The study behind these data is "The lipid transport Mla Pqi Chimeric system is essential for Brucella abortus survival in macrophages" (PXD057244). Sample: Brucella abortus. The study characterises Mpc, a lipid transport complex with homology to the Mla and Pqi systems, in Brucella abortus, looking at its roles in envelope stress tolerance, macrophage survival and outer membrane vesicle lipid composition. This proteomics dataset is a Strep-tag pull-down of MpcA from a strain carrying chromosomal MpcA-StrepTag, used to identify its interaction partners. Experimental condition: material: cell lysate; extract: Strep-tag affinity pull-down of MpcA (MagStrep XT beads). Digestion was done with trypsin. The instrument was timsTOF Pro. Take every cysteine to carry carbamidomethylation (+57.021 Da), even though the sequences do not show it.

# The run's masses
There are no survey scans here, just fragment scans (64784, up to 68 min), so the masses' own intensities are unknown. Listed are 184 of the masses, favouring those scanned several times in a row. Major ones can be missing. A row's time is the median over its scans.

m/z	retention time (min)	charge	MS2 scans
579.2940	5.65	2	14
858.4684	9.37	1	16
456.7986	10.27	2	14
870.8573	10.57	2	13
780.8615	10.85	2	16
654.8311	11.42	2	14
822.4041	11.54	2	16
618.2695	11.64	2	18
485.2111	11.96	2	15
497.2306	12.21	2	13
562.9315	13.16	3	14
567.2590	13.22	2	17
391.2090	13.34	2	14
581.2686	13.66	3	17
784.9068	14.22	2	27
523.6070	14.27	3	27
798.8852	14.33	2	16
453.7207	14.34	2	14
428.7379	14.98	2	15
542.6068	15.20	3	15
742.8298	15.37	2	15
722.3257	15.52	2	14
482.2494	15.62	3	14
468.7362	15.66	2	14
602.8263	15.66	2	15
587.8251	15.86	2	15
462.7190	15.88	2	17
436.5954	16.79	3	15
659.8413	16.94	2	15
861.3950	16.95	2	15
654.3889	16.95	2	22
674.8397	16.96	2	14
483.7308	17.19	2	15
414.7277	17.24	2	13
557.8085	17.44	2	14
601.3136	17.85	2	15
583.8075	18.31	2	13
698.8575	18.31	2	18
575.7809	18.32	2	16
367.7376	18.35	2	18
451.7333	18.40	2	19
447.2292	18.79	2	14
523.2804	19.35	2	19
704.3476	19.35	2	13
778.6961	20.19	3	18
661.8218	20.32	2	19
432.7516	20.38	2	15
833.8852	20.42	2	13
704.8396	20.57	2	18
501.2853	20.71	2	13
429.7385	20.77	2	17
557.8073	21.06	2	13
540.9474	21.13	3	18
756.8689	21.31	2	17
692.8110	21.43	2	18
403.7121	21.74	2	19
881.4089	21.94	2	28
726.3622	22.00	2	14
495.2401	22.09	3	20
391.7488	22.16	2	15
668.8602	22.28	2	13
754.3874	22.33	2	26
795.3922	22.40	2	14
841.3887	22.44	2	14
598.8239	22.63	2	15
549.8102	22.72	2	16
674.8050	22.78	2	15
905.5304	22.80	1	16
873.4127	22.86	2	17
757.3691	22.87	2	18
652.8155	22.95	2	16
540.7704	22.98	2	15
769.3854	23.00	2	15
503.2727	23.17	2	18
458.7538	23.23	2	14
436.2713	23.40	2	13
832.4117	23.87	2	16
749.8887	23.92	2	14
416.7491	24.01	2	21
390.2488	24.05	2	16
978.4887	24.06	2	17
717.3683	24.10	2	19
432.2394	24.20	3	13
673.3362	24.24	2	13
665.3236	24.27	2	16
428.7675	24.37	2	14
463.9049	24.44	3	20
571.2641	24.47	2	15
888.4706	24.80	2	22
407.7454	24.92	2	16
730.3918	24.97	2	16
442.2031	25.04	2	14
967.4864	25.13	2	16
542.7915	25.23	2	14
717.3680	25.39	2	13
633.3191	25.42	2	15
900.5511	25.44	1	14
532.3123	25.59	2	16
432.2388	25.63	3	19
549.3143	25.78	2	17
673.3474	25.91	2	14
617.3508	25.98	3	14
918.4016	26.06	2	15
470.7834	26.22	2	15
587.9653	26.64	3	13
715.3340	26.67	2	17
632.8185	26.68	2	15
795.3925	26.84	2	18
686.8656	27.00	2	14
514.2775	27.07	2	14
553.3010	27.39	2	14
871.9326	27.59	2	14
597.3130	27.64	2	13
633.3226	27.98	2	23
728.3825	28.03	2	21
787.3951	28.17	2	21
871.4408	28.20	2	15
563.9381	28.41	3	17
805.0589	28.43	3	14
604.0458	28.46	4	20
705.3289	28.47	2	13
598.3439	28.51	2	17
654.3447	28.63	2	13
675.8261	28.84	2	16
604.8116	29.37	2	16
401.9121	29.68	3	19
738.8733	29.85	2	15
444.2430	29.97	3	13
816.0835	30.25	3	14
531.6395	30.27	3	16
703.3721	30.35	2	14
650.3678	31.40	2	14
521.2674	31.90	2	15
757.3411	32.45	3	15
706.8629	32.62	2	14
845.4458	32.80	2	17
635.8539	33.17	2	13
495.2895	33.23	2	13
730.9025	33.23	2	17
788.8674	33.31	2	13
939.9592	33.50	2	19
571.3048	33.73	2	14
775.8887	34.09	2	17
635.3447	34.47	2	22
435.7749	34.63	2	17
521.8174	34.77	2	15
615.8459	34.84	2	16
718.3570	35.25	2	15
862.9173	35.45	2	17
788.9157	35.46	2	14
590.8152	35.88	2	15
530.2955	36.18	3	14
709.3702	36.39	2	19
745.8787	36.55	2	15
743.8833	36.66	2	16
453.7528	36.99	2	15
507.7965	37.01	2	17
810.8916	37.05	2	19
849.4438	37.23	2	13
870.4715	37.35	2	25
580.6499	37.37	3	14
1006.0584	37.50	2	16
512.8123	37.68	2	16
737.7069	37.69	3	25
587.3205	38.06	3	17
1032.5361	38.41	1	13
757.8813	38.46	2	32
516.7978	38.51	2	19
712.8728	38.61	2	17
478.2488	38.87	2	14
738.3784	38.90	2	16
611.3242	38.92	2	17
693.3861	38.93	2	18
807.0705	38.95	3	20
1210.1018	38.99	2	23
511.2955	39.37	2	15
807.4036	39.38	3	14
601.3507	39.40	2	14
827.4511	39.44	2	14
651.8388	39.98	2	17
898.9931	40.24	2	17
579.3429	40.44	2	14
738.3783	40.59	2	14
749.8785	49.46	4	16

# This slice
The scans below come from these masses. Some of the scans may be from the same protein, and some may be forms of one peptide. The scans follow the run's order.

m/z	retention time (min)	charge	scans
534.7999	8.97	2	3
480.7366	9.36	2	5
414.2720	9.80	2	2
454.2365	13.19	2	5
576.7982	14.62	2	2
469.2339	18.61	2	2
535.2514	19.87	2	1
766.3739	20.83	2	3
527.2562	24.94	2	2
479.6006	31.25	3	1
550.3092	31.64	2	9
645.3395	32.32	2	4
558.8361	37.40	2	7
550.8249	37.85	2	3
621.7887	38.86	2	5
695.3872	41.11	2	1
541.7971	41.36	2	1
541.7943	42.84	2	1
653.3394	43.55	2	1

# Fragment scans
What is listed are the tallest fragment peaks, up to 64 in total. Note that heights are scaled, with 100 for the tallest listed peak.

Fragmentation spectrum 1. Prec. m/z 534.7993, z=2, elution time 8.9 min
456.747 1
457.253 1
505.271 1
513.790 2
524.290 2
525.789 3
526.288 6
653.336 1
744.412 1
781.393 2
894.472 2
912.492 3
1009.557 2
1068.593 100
Identified fragments:
* 744.412 = y6
* 912.492 = y8 +PA
* 456.747 = y8^2+
* 524.290 = b5
* 653.336 = b6 +E
* 781.393 = b7 +Q
* 894.472 = b8 +L
* 525.789 = p-H2O^2+
* 526.288 = p-NH3^2+
* 1068.593 = p
Top candidate: RPAAQEQLR (99%)
Source protein: Signal recognition particle protein (ffh, Q57B63)

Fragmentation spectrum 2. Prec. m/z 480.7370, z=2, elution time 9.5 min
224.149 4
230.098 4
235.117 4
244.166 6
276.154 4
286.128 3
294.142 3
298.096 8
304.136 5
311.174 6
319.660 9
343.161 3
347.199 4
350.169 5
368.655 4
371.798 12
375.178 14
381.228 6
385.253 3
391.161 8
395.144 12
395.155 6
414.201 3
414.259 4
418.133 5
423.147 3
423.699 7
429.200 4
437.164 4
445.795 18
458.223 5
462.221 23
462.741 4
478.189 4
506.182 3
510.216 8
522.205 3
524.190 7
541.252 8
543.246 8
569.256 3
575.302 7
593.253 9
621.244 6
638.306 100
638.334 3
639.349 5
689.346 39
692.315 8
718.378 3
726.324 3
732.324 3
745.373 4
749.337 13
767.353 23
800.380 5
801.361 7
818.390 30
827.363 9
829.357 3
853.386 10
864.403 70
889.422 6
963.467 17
Identified fragments:
* 276.154 = y2 +EK
* 347.199 = y3 +A
* 462.221 = y4 +D
* 575.302 = y5 +I
* 689.346 = y6 +N
* 818.390 = y7 +E
* 889.422 = y8 +A
* 800.380 = y7-H2O
* 801.361 = y7-NH3
Top candidate: AAENIDAEK (99%)
Source protein: Signal recognition particle protein (ffh, Q57B63)

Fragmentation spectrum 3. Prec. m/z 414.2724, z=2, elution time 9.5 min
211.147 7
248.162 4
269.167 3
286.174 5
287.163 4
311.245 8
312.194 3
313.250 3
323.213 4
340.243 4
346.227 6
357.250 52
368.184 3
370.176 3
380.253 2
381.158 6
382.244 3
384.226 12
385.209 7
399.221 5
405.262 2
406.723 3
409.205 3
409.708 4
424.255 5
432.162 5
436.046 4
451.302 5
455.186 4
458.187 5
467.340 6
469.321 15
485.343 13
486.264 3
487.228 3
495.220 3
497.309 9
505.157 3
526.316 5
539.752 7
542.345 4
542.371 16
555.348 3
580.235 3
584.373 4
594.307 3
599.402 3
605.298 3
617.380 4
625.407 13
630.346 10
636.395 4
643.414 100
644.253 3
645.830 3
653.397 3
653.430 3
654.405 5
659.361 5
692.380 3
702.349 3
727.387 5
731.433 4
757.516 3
Identified fragments:
* 357.250 = y3 +PIK
* 485.343 = y4 +K
* 542.371 = y5 +G
* 643.414 = y6 +T
* 286.174 = b3 +AIT
* 625.407 = y6-H2O
* 405.262 = p-H2O^2+
* 384.226 = TGKP internal
Top candidate: AITGKPIK (95%)
Source protein: Signal recognition particle protein (ffh, Q57B63)

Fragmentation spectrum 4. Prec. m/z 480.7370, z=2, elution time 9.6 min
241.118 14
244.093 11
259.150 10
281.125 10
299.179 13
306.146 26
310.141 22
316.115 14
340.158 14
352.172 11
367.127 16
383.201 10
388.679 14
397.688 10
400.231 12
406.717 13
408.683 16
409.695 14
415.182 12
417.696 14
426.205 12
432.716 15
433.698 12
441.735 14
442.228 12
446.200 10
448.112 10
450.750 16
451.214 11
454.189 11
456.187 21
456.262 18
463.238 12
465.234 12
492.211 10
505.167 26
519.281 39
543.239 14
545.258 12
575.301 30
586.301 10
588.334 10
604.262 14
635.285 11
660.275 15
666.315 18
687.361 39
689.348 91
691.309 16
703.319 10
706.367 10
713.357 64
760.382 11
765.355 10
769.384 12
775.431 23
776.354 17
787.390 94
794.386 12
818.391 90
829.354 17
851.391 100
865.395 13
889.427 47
Same precursor as scan 2 and at about the same time. Recurring here: that scan's y5, y6, y7 and y8.
Identified fragments:
* 575.301 = y5
* 689.348 = y6 +N
* 818.391 = y7 +E
* 409.695 = y7^2+
* 889.427 = y8 +A
* 316.115 = DAE internal
Top candidate: AAENIDAEK (95%)
Source protein: Signal recognition particle protein (ffh, Q57B63)

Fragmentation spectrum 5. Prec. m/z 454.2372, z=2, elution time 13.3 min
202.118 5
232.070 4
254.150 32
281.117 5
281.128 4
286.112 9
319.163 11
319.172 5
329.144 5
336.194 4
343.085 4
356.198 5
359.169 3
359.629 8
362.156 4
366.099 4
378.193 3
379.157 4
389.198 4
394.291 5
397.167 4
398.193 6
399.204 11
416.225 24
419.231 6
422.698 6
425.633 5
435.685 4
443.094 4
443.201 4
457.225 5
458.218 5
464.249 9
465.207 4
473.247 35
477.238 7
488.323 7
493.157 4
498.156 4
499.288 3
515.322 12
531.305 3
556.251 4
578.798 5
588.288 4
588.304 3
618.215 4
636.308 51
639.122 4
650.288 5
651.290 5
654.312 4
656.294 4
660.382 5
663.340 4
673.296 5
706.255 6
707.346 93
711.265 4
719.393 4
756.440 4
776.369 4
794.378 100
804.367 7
Identified fragments:
* 319.172 = y3 +GSR
* 416.225 = y4 +P
* 473.247 = y5 +G
* 636.308 = y6 +Y
* 707.346 = y7 +A
* 794.378 = y8 +S
* 776.369 = y8-H2O
* 254.150 = b3-H2O
Top candidate: ISAYGPGSR (99%)
Source protein: Iron compound ABC transporter, periplasmic iron (BruAb2_0553, Q578G4)

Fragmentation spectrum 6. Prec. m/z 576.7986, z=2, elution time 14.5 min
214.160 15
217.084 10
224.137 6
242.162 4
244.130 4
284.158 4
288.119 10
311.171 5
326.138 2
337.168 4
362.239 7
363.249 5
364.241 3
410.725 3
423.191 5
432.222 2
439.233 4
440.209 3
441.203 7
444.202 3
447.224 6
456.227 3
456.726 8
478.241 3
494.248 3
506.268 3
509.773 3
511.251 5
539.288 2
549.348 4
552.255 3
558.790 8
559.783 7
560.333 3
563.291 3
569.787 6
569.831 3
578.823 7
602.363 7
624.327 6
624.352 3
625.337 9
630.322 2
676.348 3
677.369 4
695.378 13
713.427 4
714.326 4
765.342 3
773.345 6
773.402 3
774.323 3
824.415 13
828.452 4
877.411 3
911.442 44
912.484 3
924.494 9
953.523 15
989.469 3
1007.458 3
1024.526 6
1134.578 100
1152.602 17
Identified fragments:
* 362.239 = y3 +KSK
* 624.327 = y5 +FD
* 695.378 = y6 +A
* 824.415 = y7 +E
* 911.442 = y8 +S
* 456.227 = y8^2+
* 1024.526 = y9 +L
* 677.369 = y6-H2O
* 447.224 = y8-H2O^2+
* 224.137 = b2-H2O
* 311.171 = b3-H2O
* 440.209 = b4-H2O
* 441.203 = b4-NH3
* 511.251 = b5-H2O
* 773.345 = b7-H2O
* 774.323 = b7-NH3
* 989.469 = b9-NH3
* 288.119 = SEA internal
Top candidate: QLSEAFDKSK (99%)
Source protein: Iron compound ABC transporter, periplasmic iron (BruAb2_0553, Q578G4)

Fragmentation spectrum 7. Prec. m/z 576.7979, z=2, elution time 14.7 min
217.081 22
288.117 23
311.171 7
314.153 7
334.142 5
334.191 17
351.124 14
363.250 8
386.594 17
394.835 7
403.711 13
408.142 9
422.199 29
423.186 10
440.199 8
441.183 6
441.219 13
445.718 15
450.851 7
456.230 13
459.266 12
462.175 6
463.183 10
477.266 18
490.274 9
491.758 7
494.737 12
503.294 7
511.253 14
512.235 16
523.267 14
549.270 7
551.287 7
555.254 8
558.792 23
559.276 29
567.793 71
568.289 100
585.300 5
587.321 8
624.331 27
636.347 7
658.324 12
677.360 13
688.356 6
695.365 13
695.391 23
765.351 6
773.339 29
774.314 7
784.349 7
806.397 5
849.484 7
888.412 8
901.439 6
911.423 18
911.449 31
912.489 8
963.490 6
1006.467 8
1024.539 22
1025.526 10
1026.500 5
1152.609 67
Same precursor as scan 6 and at about the same time. The peaks in common include scan 6's y5, y6, y8, y8^2+ and y9.
Identified fragments:
* 477.266 = y4
* 624.331 = y5 +F
* 695.365 = y6 +A
* 911.449 = y8 +SE
* 456.230 = y8^2+
* 1024.539 = y9 +L
* 1006.467 = b9
* 677.360 = y6-H2O
* 806.397 = y7-H2O
* 403.711 = y7-H2O^2+
* 311.171 = b3-H2O
* 511.253 = b5-H2O
* 512.235 = b5-NH3
* 658.324 = b6-H2O
* 773.339 = b7-H2O
* 901.439 = b8-H2O
* 494.737 = b9-H2O^2+
* 567.793 = p-H2O^2+
* 568.289 = p-NH3^2+
* 217.081 = SE internal
* 288.117 = SEA internal
* 334.142 = AFD internal
* 463.183 = EAFD internal
Top candidate: QLSEAFDKSK (99%)
Source protein: Iron compound ABC transporter, periplasmic iron (BruAb2_0553, Q578G4)

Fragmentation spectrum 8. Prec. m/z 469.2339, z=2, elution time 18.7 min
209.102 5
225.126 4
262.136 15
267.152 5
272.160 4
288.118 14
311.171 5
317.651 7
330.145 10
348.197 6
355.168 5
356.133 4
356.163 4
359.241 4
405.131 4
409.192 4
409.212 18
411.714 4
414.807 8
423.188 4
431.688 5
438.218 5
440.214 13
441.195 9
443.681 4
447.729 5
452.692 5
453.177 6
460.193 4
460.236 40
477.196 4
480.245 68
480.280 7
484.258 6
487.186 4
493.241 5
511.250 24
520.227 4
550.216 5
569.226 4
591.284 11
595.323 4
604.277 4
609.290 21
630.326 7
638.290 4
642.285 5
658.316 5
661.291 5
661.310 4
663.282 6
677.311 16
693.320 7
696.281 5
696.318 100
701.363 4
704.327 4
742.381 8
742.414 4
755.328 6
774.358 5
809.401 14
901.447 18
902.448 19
Compared with scan 7, the neutral mass is about 215.13 Da lighter. Shifted by that mass: scan 7's y4 to 262.136 (y2 here), y5 to 409.212 (y3 here), y6 to 480.245 (y4 here), y8 to 696.318 (y6 here), y9 to 809.401 (y7 here).
Identified fragments:
* 262.136 = y2 +DK
* 409.212 = y3 +F
* 480.245 = y4 +A
* 609.290 = y5 +E
* 696.318 = y6 +S
* 809.401 = y7 +L
* 591.284 = y5-H2O
* 225.126 = b2-NH3
* 311.171 = b3-H2O
* 440.214 = b4-H2O
* 441.195 = b4-NH3
* 511.250 = b5-H2O
* 658.316 = b6-H2O
* 460.236 = p-H2O^2+
* 288.118 = SEA internal
Top candidate: QLSEAFDK (99%)
Source protein: Iron compound ABC transporter, periplasmic iron (BruAb2_0553, Q578G4)

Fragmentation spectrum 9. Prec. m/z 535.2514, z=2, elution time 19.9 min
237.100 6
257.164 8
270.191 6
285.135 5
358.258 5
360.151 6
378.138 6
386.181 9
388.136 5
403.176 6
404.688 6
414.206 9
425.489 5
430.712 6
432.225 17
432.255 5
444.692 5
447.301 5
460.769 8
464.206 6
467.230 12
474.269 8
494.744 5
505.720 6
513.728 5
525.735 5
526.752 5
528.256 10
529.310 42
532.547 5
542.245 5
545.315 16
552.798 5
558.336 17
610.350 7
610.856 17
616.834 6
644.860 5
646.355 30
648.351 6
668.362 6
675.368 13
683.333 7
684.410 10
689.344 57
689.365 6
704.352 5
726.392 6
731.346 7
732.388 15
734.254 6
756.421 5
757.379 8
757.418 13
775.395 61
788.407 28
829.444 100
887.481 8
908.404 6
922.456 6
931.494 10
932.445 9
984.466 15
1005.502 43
Identified fragments:
* 432.225 = y3 +QER
* 646.355 = y5 +TL
* 775.395 = y6 +E
* 922.456 = y7 +F
* 414.206 = y3-H2O
* 757.379 = y6-H2O
Top candidate: M[Oxidation]FETLQER (98%)
Source protein: Signal recognition particle protein (ffh, Q57B63)

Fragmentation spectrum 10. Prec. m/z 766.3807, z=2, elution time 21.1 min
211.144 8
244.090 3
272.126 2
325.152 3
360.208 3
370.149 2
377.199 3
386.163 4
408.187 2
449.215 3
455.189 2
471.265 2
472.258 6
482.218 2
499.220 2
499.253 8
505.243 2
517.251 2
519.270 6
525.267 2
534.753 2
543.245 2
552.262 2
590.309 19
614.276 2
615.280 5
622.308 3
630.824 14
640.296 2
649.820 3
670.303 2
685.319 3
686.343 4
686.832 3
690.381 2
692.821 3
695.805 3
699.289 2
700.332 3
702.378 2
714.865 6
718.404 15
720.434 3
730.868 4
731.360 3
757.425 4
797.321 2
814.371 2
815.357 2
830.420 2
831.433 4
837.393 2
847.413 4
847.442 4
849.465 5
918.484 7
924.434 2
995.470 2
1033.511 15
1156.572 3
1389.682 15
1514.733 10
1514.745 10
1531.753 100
Relative to scan 2, this peptide measures about 571.29 Da heavier. Moved by the same mass: scan 2's y2 to 847.442 (y8 here), y3 to 918.484 (y9 here), y4 to 1033.511 (y10 here), y7 to 1389.682 (y13 here).
Identified fragments:
* 377.199 = y3 +MAR
* 519.270 = y5 +AA
* 590.309 = y6 +A
* 718.404 = y7 +K
* 847.442 = y8 +E
* 918.484 = y9 +A
* 1033.511 = y10 +D
* 517.251 = y10^2+
* 630.824 = y12^2+ +NI
* 1389.682 = y13 +E
* 730.868 = y14^2+ +A
* 272.126 = b3 +AAE
* 386.163 = b4 +N
* 499.253 = b5 +I
* 614.276 = b6 +D
* 685.319 = b7 +A
* 814.371 = b8 +E
* 830.420 = y8-NH3
* 622.308 = y12-NH3^2+
* 686.343 = y13-H2O^2+
* 686.832 = y13-NH3^2+
* 482.218 = b5-NH3
* 797.321 = b8-NH3
* 924.434 = b9-H2O
* 995.470 = b10-H2O
* 1531.753 = p
Top candidate: AAENIDAEKAAAMAR (99%)
Source protein: Signal recognition particle protein (ffh, Q57B63)

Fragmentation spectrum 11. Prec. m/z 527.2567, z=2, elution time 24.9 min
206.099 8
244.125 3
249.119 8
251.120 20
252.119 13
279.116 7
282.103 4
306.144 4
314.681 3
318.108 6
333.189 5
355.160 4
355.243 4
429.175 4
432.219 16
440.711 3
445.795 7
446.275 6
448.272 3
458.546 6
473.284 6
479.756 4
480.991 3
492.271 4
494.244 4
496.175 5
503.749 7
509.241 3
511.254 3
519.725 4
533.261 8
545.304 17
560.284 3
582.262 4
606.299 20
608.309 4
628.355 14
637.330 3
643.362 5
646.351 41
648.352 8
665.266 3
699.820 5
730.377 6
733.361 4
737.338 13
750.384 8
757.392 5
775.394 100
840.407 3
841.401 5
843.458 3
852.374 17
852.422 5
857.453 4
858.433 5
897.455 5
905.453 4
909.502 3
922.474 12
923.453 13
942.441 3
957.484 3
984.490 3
Against scan 9, this peptide measures about 15.99 Da lighter. Shared peaks include scan 9's y3, y5 and y6.
Identified fragments:
* 432.219 = y3 +QER
* 545.304 = y4 +L
* 646.351 = y5 +T
* 775.394 = y6 +E
* 279.116 = b2 +MF
* 251.120 = a2
Top candidate: MFETLQER (99%)
Source protein: Signal recognition particle protein (ffh, Q57B63)

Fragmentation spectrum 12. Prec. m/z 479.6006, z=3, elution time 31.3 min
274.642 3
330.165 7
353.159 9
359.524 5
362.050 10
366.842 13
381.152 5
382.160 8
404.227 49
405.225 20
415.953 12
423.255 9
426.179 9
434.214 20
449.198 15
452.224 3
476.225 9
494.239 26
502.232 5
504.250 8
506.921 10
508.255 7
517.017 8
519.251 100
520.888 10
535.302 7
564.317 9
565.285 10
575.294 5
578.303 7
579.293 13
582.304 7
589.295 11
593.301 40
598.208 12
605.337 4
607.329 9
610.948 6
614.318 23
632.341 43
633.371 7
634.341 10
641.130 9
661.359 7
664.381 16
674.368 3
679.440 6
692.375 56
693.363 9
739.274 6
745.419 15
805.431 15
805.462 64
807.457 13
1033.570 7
Identified fragments:
* 404.227 = y4
* 519.251 = y5 +D
* 632.341 = y6 +L
* 745.419 = y7 +I
* 494.239 = b5
* 593.301 = b6 +V
* 692.375 = b7 +V
* 805.462 = b8 +I
* 1033.570 = b10 +LD
* 502.232 = y5-NH3
* 614.318 = y6-H2O
* 476.225 = b5-H2O
* 575.294 = b6-H2O
* 674.368 = b7-H2O
* 664.381 = a7
* 330.165 = LDT internal
* 381.152 = GAHD internal
Top candidate: LGAHDVVILDTAGR (90%)
Source protein: Signal recognition particle protein (ffh, Q57B63)

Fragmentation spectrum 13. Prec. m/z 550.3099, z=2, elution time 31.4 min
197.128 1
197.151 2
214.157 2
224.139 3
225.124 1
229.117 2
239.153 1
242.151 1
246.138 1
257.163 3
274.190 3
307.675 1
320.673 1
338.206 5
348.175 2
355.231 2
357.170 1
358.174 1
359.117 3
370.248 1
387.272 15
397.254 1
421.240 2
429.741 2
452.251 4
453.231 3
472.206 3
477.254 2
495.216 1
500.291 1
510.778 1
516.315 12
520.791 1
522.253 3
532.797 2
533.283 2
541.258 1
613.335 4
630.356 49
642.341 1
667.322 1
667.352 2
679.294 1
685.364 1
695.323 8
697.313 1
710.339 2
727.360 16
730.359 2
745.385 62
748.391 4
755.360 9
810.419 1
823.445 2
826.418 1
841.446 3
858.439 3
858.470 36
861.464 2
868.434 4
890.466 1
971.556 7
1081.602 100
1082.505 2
Identified fragments:
* 274.190 = y2 +VR
* 387.272 = y3 +L
* 516.315 = y4 +E
* 630.356 = y5 +N
* 745.385 = y6 +D
* 858.470 = y7 +L
* 429.741 = y7^2+
* 971.556 = y8 +L
* 242.151 = b2 +QL
* 355.231 = b3 +L
* 257.163 = y2-NH3
* 370.248 = y3-NH3
* 613.335 = y5-NH3
* 841.446 = y7-NH3
* 224.139 = b2-H2O
* 225.124 = b2-NH3
* 338.206 = b3-NH3
* 452.251 = b4-H2O
* 453.231 = b4-NH3
* 214.157 = a2
* 229.117 = LD internal
* 472.206 = LDNE internal
Top candidate: QLLDNELVR (99%)
Source protein: Iron compound ABC transporter, periplasmic iron (BruAb2_0553, Q578G4)

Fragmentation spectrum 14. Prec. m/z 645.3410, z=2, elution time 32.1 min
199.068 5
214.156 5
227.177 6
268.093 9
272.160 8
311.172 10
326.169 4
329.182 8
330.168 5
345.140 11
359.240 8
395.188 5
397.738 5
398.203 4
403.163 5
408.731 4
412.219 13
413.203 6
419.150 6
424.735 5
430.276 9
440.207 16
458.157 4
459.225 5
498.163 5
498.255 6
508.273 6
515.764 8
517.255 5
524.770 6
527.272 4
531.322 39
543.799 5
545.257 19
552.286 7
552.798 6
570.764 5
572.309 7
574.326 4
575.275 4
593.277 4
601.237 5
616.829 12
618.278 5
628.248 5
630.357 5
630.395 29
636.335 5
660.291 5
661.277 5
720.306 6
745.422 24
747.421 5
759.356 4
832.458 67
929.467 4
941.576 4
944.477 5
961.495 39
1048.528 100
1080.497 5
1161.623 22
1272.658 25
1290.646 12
Identified fragments:
* 359.240 = y3 +ALR
* 430.276 = y4 +A
* 531.322 = y5 +T
* 630.395 = y6 +V
* 745.422 = y7 +D
* 832.458 = y8 +S
* 961.495 = y9 +E
* 1048.528 = y10 +S
* 524.770 = y10^2+
* 1161.623 = y11 +L
* 616.829 = y12^2+ +A
* 329.182 = b4
* 545.257 = b6 +ES
* 660.291 = b7 +D
* 759.356 = b8 +V
* 944.477 = y9-NH3
* 515.764 = y10-H2O^2+
* 572.309 = y11-H2O^2+
* 311.172 = b4-H2O
* 440.207 = b5-H2O
* 214.156 = a3
* 636.335 = p-H2O^2+
* 272.160 = ALS internal
* 330.168 = LSE internal
Top candidate: GALSESDVTAALR (99%)
Source protein: Signal recognition particle protein (ffh, Q57B63)

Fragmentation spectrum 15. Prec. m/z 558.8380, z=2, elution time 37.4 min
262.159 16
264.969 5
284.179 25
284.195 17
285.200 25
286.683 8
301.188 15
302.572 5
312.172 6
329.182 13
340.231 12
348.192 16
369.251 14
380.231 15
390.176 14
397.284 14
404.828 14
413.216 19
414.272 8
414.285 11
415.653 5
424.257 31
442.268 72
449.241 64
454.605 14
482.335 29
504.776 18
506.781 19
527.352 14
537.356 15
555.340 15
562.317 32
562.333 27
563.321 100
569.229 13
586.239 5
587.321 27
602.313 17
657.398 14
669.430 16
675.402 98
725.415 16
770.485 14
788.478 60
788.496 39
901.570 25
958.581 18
Identified fragments:
* 348.192 = y4
* 449.241 = y5 +T
* 562.317 = y6 +L
* 675.402 = y7 +I
* 788.496 = y8 +L
* 901.570 = y9 +L
* 958.581 = y10 +G
* 329.182 = b4
* 442.268 = b5 +L
* 555.340 = b6 +I
* 657.398 = y7-H2O
* 770.485 = y8-H2O
* 424.257 = b5-H2O
* 301.188 = a4
* 414.272 = a5
* 527.352 = a6
* 284.195 = GLL internal
* 397.284 = GLLI internal
Top candidate: GTGLLILTSGGK (99%)
Source protein: Iron compound ABC transporter, periplasmic iron (BruAb2_0553, Q578G4)

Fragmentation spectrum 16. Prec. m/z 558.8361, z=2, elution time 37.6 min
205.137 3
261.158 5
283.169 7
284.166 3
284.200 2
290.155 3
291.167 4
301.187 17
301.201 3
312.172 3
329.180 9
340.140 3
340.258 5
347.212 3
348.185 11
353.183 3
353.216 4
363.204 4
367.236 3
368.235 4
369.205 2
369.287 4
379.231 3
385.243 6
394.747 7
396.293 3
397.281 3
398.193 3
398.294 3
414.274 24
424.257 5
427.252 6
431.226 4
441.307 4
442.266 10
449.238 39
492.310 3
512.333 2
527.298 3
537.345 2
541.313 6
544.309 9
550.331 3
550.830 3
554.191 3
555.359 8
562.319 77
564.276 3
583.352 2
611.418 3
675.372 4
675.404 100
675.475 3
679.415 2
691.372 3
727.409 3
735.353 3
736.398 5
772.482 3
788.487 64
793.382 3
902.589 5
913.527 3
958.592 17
The same precursor as scan 15 and at about the same time. Recurring here: that scan's b4, b5, y4, y5, y6, y7, y8 and y10.
Identified fragments:
* 261.158 = y3 +GGK
* 348.185 = y4 +S
* 449.238 = y5 +T
* 562.319 = y6 +L
* 675.404 = y7 +I
* 788.487 = y8 +L
* 394.747 = y8^2+
* 958.592 = y10 +GL
* 329.180 = b4
* 442.266 = b5 +L
* 555.359 = b6 +I
* 913.527 = b10
* 431.226 = y5-H2O
* 544.309 = y6-H2O
* 424.257 = b5-H2O
* 537.345 = b6-H2O
* 301.187 = a4
* 414.274 = a5
* 550.331 = p-NH3^2+
* 340.258 = LLI internal
* 385.243 = TGLL internal
* 397.281 = GLLI internal
* 441.307 = LILT internal
* 550.830 = p-NH3^2+ isotope
Top candidate: GTGLLILTSGGK (99%)
Source protein: Iron compound ABC transporter, periplasmic iron (BruAb2_0553, Q578G4)

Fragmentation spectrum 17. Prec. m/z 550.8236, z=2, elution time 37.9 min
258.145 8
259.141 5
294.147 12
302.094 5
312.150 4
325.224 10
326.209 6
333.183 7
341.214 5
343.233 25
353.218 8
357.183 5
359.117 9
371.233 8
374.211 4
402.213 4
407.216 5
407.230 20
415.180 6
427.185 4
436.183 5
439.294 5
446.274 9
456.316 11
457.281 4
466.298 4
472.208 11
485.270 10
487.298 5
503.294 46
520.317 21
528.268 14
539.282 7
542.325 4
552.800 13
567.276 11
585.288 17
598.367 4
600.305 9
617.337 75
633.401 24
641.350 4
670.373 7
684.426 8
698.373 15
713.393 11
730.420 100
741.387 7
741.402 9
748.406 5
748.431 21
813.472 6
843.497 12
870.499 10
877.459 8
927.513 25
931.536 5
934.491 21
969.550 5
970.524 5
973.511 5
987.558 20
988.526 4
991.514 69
Identified fragments:
* 333.183 = y3 +TGR
* 446.274 = y4 +L
* 503.294 = y5 +G
* 617.337 = y6 +N
* 730.420 = y7 +L
* 843.497 = y8 +I
* 987.558 = y10 +GS
* 258.145 = b3 +LGS
* 371.233 = b4 +I
* 600.305 = y6-NH3
* 713.393 = y7-NH3
* 969.550 = y10-H2O
* 970.524 = y10-NH3
* 353.218 = b4-H2O
* 466.298 = b5-H2O
* 343.233 = a4
Top candidate: LGSILNGLTGR (99%)
Source protein: Signal recognition particle protein (ffh, Q57B63)

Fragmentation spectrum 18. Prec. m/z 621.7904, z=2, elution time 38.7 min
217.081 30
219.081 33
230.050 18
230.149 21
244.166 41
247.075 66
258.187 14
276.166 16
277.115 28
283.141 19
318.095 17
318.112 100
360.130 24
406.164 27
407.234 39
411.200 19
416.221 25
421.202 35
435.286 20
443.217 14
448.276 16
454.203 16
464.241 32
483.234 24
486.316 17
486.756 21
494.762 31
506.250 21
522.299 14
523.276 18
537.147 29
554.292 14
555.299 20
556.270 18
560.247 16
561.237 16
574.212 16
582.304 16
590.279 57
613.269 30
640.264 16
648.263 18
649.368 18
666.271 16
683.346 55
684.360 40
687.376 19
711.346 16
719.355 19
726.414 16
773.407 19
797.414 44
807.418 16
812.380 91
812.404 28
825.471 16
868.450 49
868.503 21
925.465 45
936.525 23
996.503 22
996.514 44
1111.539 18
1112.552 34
Identified fragments:
* 244.166 = y2 +PK
* 407.234 = y3 +Y
* 554.292 = y4 +F
* 683.346 = y5 +E
* 812.380 = y6 +E
* 925.465 = y7 +L
* 996.503 = y8 +A
* 1111.539 = y9 +D
* 556.270 = y9^2+
* 247.075 = b2 +MD
* 318.112 = b3 +A
* 560.247 = b5 +LE
* 219.081 = a2
* 613.269 = p-NH3^2+
* 406.164 = EEF internal
* 443.217 = ALEE internal
Top candidate: MDALEEFYPK (99%)
Source protein: Signal recognition particle protein (ffh, Q57B63)

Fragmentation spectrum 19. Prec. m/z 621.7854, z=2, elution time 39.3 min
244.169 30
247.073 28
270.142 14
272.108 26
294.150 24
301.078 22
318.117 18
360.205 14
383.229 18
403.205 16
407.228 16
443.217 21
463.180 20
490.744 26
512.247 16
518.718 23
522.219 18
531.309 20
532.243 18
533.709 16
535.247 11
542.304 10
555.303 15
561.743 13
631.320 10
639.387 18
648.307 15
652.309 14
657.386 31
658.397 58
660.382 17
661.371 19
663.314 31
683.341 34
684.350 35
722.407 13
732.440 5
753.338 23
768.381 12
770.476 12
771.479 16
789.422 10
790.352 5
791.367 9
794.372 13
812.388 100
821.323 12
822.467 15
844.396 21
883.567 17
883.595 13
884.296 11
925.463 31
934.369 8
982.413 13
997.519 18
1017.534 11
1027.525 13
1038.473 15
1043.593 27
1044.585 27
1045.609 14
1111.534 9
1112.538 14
Same precursor as scan 18. Recurring here: scan 18's b2, b3, y2, y3, y5, y6, y7 and y9.
Identified fragments:
* 244.169 = y2 +PK
* 407.228 = y3 +Y
* 683.341 = y5 +EF
* 812.388 = y6 +E
* 925.463 = y7 +L
* 1111.534 = y9 +DA
* 247.073 = b2 +MD
* 318.117 = b3 +A
* 794.372 = y6-H2O
* 443.217 = ALEE internal
Top candidate: MDALEEFYPK (90%)
Source protein: Signal recognition particle protein (ffh, Q57B63)

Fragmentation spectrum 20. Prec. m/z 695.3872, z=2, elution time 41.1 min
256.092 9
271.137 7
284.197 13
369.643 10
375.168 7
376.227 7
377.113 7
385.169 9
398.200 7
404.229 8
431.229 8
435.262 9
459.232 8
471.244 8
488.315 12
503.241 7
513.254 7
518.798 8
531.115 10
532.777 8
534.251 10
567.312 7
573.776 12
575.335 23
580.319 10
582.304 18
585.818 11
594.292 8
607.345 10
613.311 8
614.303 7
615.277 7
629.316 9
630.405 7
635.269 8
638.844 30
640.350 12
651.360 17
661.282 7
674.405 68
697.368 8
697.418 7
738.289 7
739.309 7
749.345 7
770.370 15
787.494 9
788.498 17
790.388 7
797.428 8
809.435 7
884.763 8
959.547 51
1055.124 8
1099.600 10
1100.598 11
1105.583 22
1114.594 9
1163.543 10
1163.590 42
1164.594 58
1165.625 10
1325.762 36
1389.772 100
Identified fragments:
* 488.315 = y4
* 575.335 = y5 +S
* 674.405 = y6 +V
* 787.494 = y7 +I
* 959.547 = y9 +GD
* 1163.590 = y11 +GM[Oxidation]
* 582.304 = y11^2+
* 638.844 = y12^2+ +L
* 284.197 = b3 +ILG
* 431.229 = b4 +M[Oxidation]
* 1099.600 = y11-CH4SO
* 797.428 = b8-H2O
* 1389.772 = p
* 375.168 = LGM[Oxidation]G internal
* 377.113 = GM[Oxidation]GD internal
* 1100.598 = y11-CH4SO isotope
* 1164.594 = y11 isotope
Top candidate: ILGM[Oxidation]GDIVSLVEK (99%)
Source protein: Signal recognition particle protein (ffh, Q57B63)

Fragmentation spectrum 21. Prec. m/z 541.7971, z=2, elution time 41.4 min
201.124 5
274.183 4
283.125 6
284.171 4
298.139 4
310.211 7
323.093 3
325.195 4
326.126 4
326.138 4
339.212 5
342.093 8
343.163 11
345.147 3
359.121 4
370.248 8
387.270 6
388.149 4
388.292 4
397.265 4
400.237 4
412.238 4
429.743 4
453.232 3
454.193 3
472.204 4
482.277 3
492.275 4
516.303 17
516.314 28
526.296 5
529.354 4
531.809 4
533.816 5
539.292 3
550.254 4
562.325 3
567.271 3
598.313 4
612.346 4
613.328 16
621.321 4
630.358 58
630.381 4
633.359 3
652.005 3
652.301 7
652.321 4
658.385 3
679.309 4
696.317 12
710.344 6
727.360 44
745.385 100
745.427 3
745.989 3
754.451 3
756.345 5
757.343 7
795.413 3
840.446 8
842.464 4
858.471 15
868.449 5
Compared with scan 13, this peptide measures about 17.03 Da lighter. The peaks in common include that scan's y2, y3, y4, y5, y6, y7 and y7^2+.
Identified fragments:
* 274.183 = y2 +VR
* 387.270 = y3 +L
* 516.314 = y4 +E
* 630.358 = y5 +N
* 745.385 = y6 +D
* 858.471 = y7 +L
* 429.743 = y7^2+
* 453.232 = b4
* 567.271 = b5 +N
* 696.317 = b6 +E
* 370.248 = y3-NH3
* 612.346 = y5-H2O
* 613.328 = y5-NH3
* 727.360 = y6-H2O
* 840.446 = y7-H2O
* 550.254 = b5-NH3
* 310.211 = a3
* 343.163 = LDN internal
* 359.121 = DNE internal
* 472.204 = LDNE internal
Top candidate: [Gln->pyro-Glu]-QLLDNELVR (99%)
Source protein: Iron compound ABC transporter, periplasmic iron (BruAb2_0553, Q578G4)

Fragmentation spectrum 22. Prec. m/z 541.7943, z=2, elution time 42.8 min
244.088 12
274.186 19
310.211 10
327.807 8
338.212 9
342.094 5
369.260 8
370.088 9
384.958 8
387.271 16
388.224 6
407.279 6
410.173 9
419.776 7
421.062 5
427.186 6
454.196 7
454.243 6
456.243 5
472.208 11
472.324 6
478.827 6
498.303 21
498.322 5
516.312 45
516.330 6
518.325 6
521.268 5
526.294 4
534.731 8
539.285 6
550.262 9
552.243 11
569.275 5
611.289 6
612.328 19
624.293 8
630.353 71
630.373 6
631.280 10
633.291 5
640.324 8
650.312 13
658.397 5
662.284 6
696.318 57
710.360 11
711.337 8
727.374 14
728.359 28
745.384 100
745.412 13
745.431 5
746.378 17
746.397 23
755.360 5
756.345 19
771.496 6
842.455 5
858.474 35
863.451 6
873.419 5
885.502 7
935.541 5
The same precursor as scan 21. The peaks in common include that scan's b6, y2, y3, y4, y5, y6 and y7.
Identified fragments:
* 274.186 = y2 +VR
* 387.271 = y3 +L
* 516.312 = y4 +E
* 630.353 = y5 +N
* 745.384 = y6 +D
* 858.474 = y7 +L
* 338.212 = b3 +[Gln->pyro-Glu]-QLL
* 696.318 = b6 +DNE
* 369.260 = y3-H2O
* 498.303 = y4-H2O
* 727.374 = y6-H2O
* 728.359 = y6-NH3
* 310.211 = a3
* 456.243 = LLDN internal
Top candidate: [Gln->pyro-Glu]-QLLDNELVR (99%)
Source protein: Iron compound ABC transporter, periplasmic iron (BruAb2_0553, Q578G4)

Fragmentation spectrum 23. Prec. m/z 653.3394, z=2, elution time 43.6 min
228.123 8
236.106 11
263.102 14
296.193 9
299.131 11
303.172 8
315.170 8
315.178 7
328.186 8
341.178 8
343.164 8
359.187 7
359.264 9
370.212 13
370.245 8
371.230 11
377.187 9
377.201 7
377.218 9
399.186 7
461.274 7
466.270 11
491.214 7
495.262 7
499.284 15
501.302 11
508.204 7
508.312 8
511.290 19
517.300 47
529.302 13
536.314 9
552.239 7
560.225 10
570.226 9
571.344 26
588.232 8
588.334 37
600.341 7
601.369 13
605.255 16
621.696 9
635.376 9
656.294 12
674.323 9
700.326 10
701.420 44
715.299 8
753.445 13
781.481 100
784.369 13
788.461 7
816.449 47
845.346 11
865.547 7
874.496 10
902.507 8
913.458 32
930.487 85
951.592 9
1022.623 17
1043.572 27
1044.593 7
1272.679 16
Identified fragments:
* 517.300 = y4
* 588.334 = y5 +A
* 701.420 = y6 +L
* 816.449 = y7 +D
* 930.487 = y8 +N
* 1043.572 = y9 +L
* 263.102 = b2 +FD
* 605.255 = b5 +LND
* 370.245 = y3-H2O
* 371.230 = y3-NH3
* 499.284 = y4-H2O
* 913.458 = y8-NH3
* 588.232 = b5-NH3
* 700.326 = b6-H2O
Top candidate: FDLNDLAEQLK (99%)
Source protein: Signal recognition particle protein (ffh, Q57B63)

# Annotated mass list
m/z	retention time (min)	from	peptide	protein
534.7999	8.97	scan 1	RPAAQEQLR	ffh
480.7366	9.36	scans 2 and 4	AAENIDAEK	ffh
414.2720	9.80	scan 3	AITGKPIK	ffh
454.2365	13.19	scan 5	ISAYGPGSR	Iron compound ABC transporter, periplasmic iron (Q578G4)
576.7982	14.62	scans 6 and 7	QLSEAFDKSK	Iron compound ABC transporter, periplasmic iron (Q578G4)
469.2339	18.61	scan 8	QLSEAFDK	Iron compound ABC transporter, periplasmic iron (Q578G4)
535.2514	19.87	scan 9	M[Oxidation]FETLQER	ffh
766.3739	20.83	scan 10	AAENIDAEKAAAMAR	ffh
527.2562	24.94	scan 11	MFETLQER	ffh
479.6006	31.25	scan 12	LGAHDVVILDTAGR	ffh
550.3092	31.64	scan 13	QLLDNELVR	Iron compound ABC transporter, periplasmic iron (Q578G4)
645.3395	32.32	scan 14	GALSESDVTAALR	ffh
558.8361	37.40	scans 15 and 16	GTGLLILTSGGK	Iron compound ABC transporter, periplasmic iron (Q578G4)
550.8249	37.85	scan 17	LGSILNGLTGR	ffh
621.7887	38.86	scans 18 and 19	MDALEEFYPK	ffh
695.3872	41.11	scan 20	ILGM[Oxidation]GDIVSLVEK	ffh
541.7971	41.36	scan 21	[Gln->pyro-Glu]-QLLDNELVR	Iron compound ABC transporter, periplasmic iron (Q578G4)
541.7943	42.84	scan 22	[Gln->pyro-Glu]-QLLDNELVR	Iron compound ABC transporter, periplasmic iron (Q578G4)
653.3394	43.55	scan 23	FDLNDLAEQLK	ffh

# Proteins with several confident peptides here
- Scans 1, 2, 3, 4, 9, 10, 11, 12, 14, 17, 18, 19, 20 and 23: 11 peptides of Signal recognition particle protein (ffh, Q57B63). These scans cover residues 1-32, 141-149, 181-194, 264-271, 279-288, 294-321 and 328-338 of its 523 residues.
- Scans 5, 6, 7, 8, 13, 15, 16, 21 and 22: 5 peptides of Iron compound ABC transporter, periplasmic iron (BruAb2_0553, Q578G4). These scans cover residues 187-207, 264-272 and 306-315 of its 315 residues.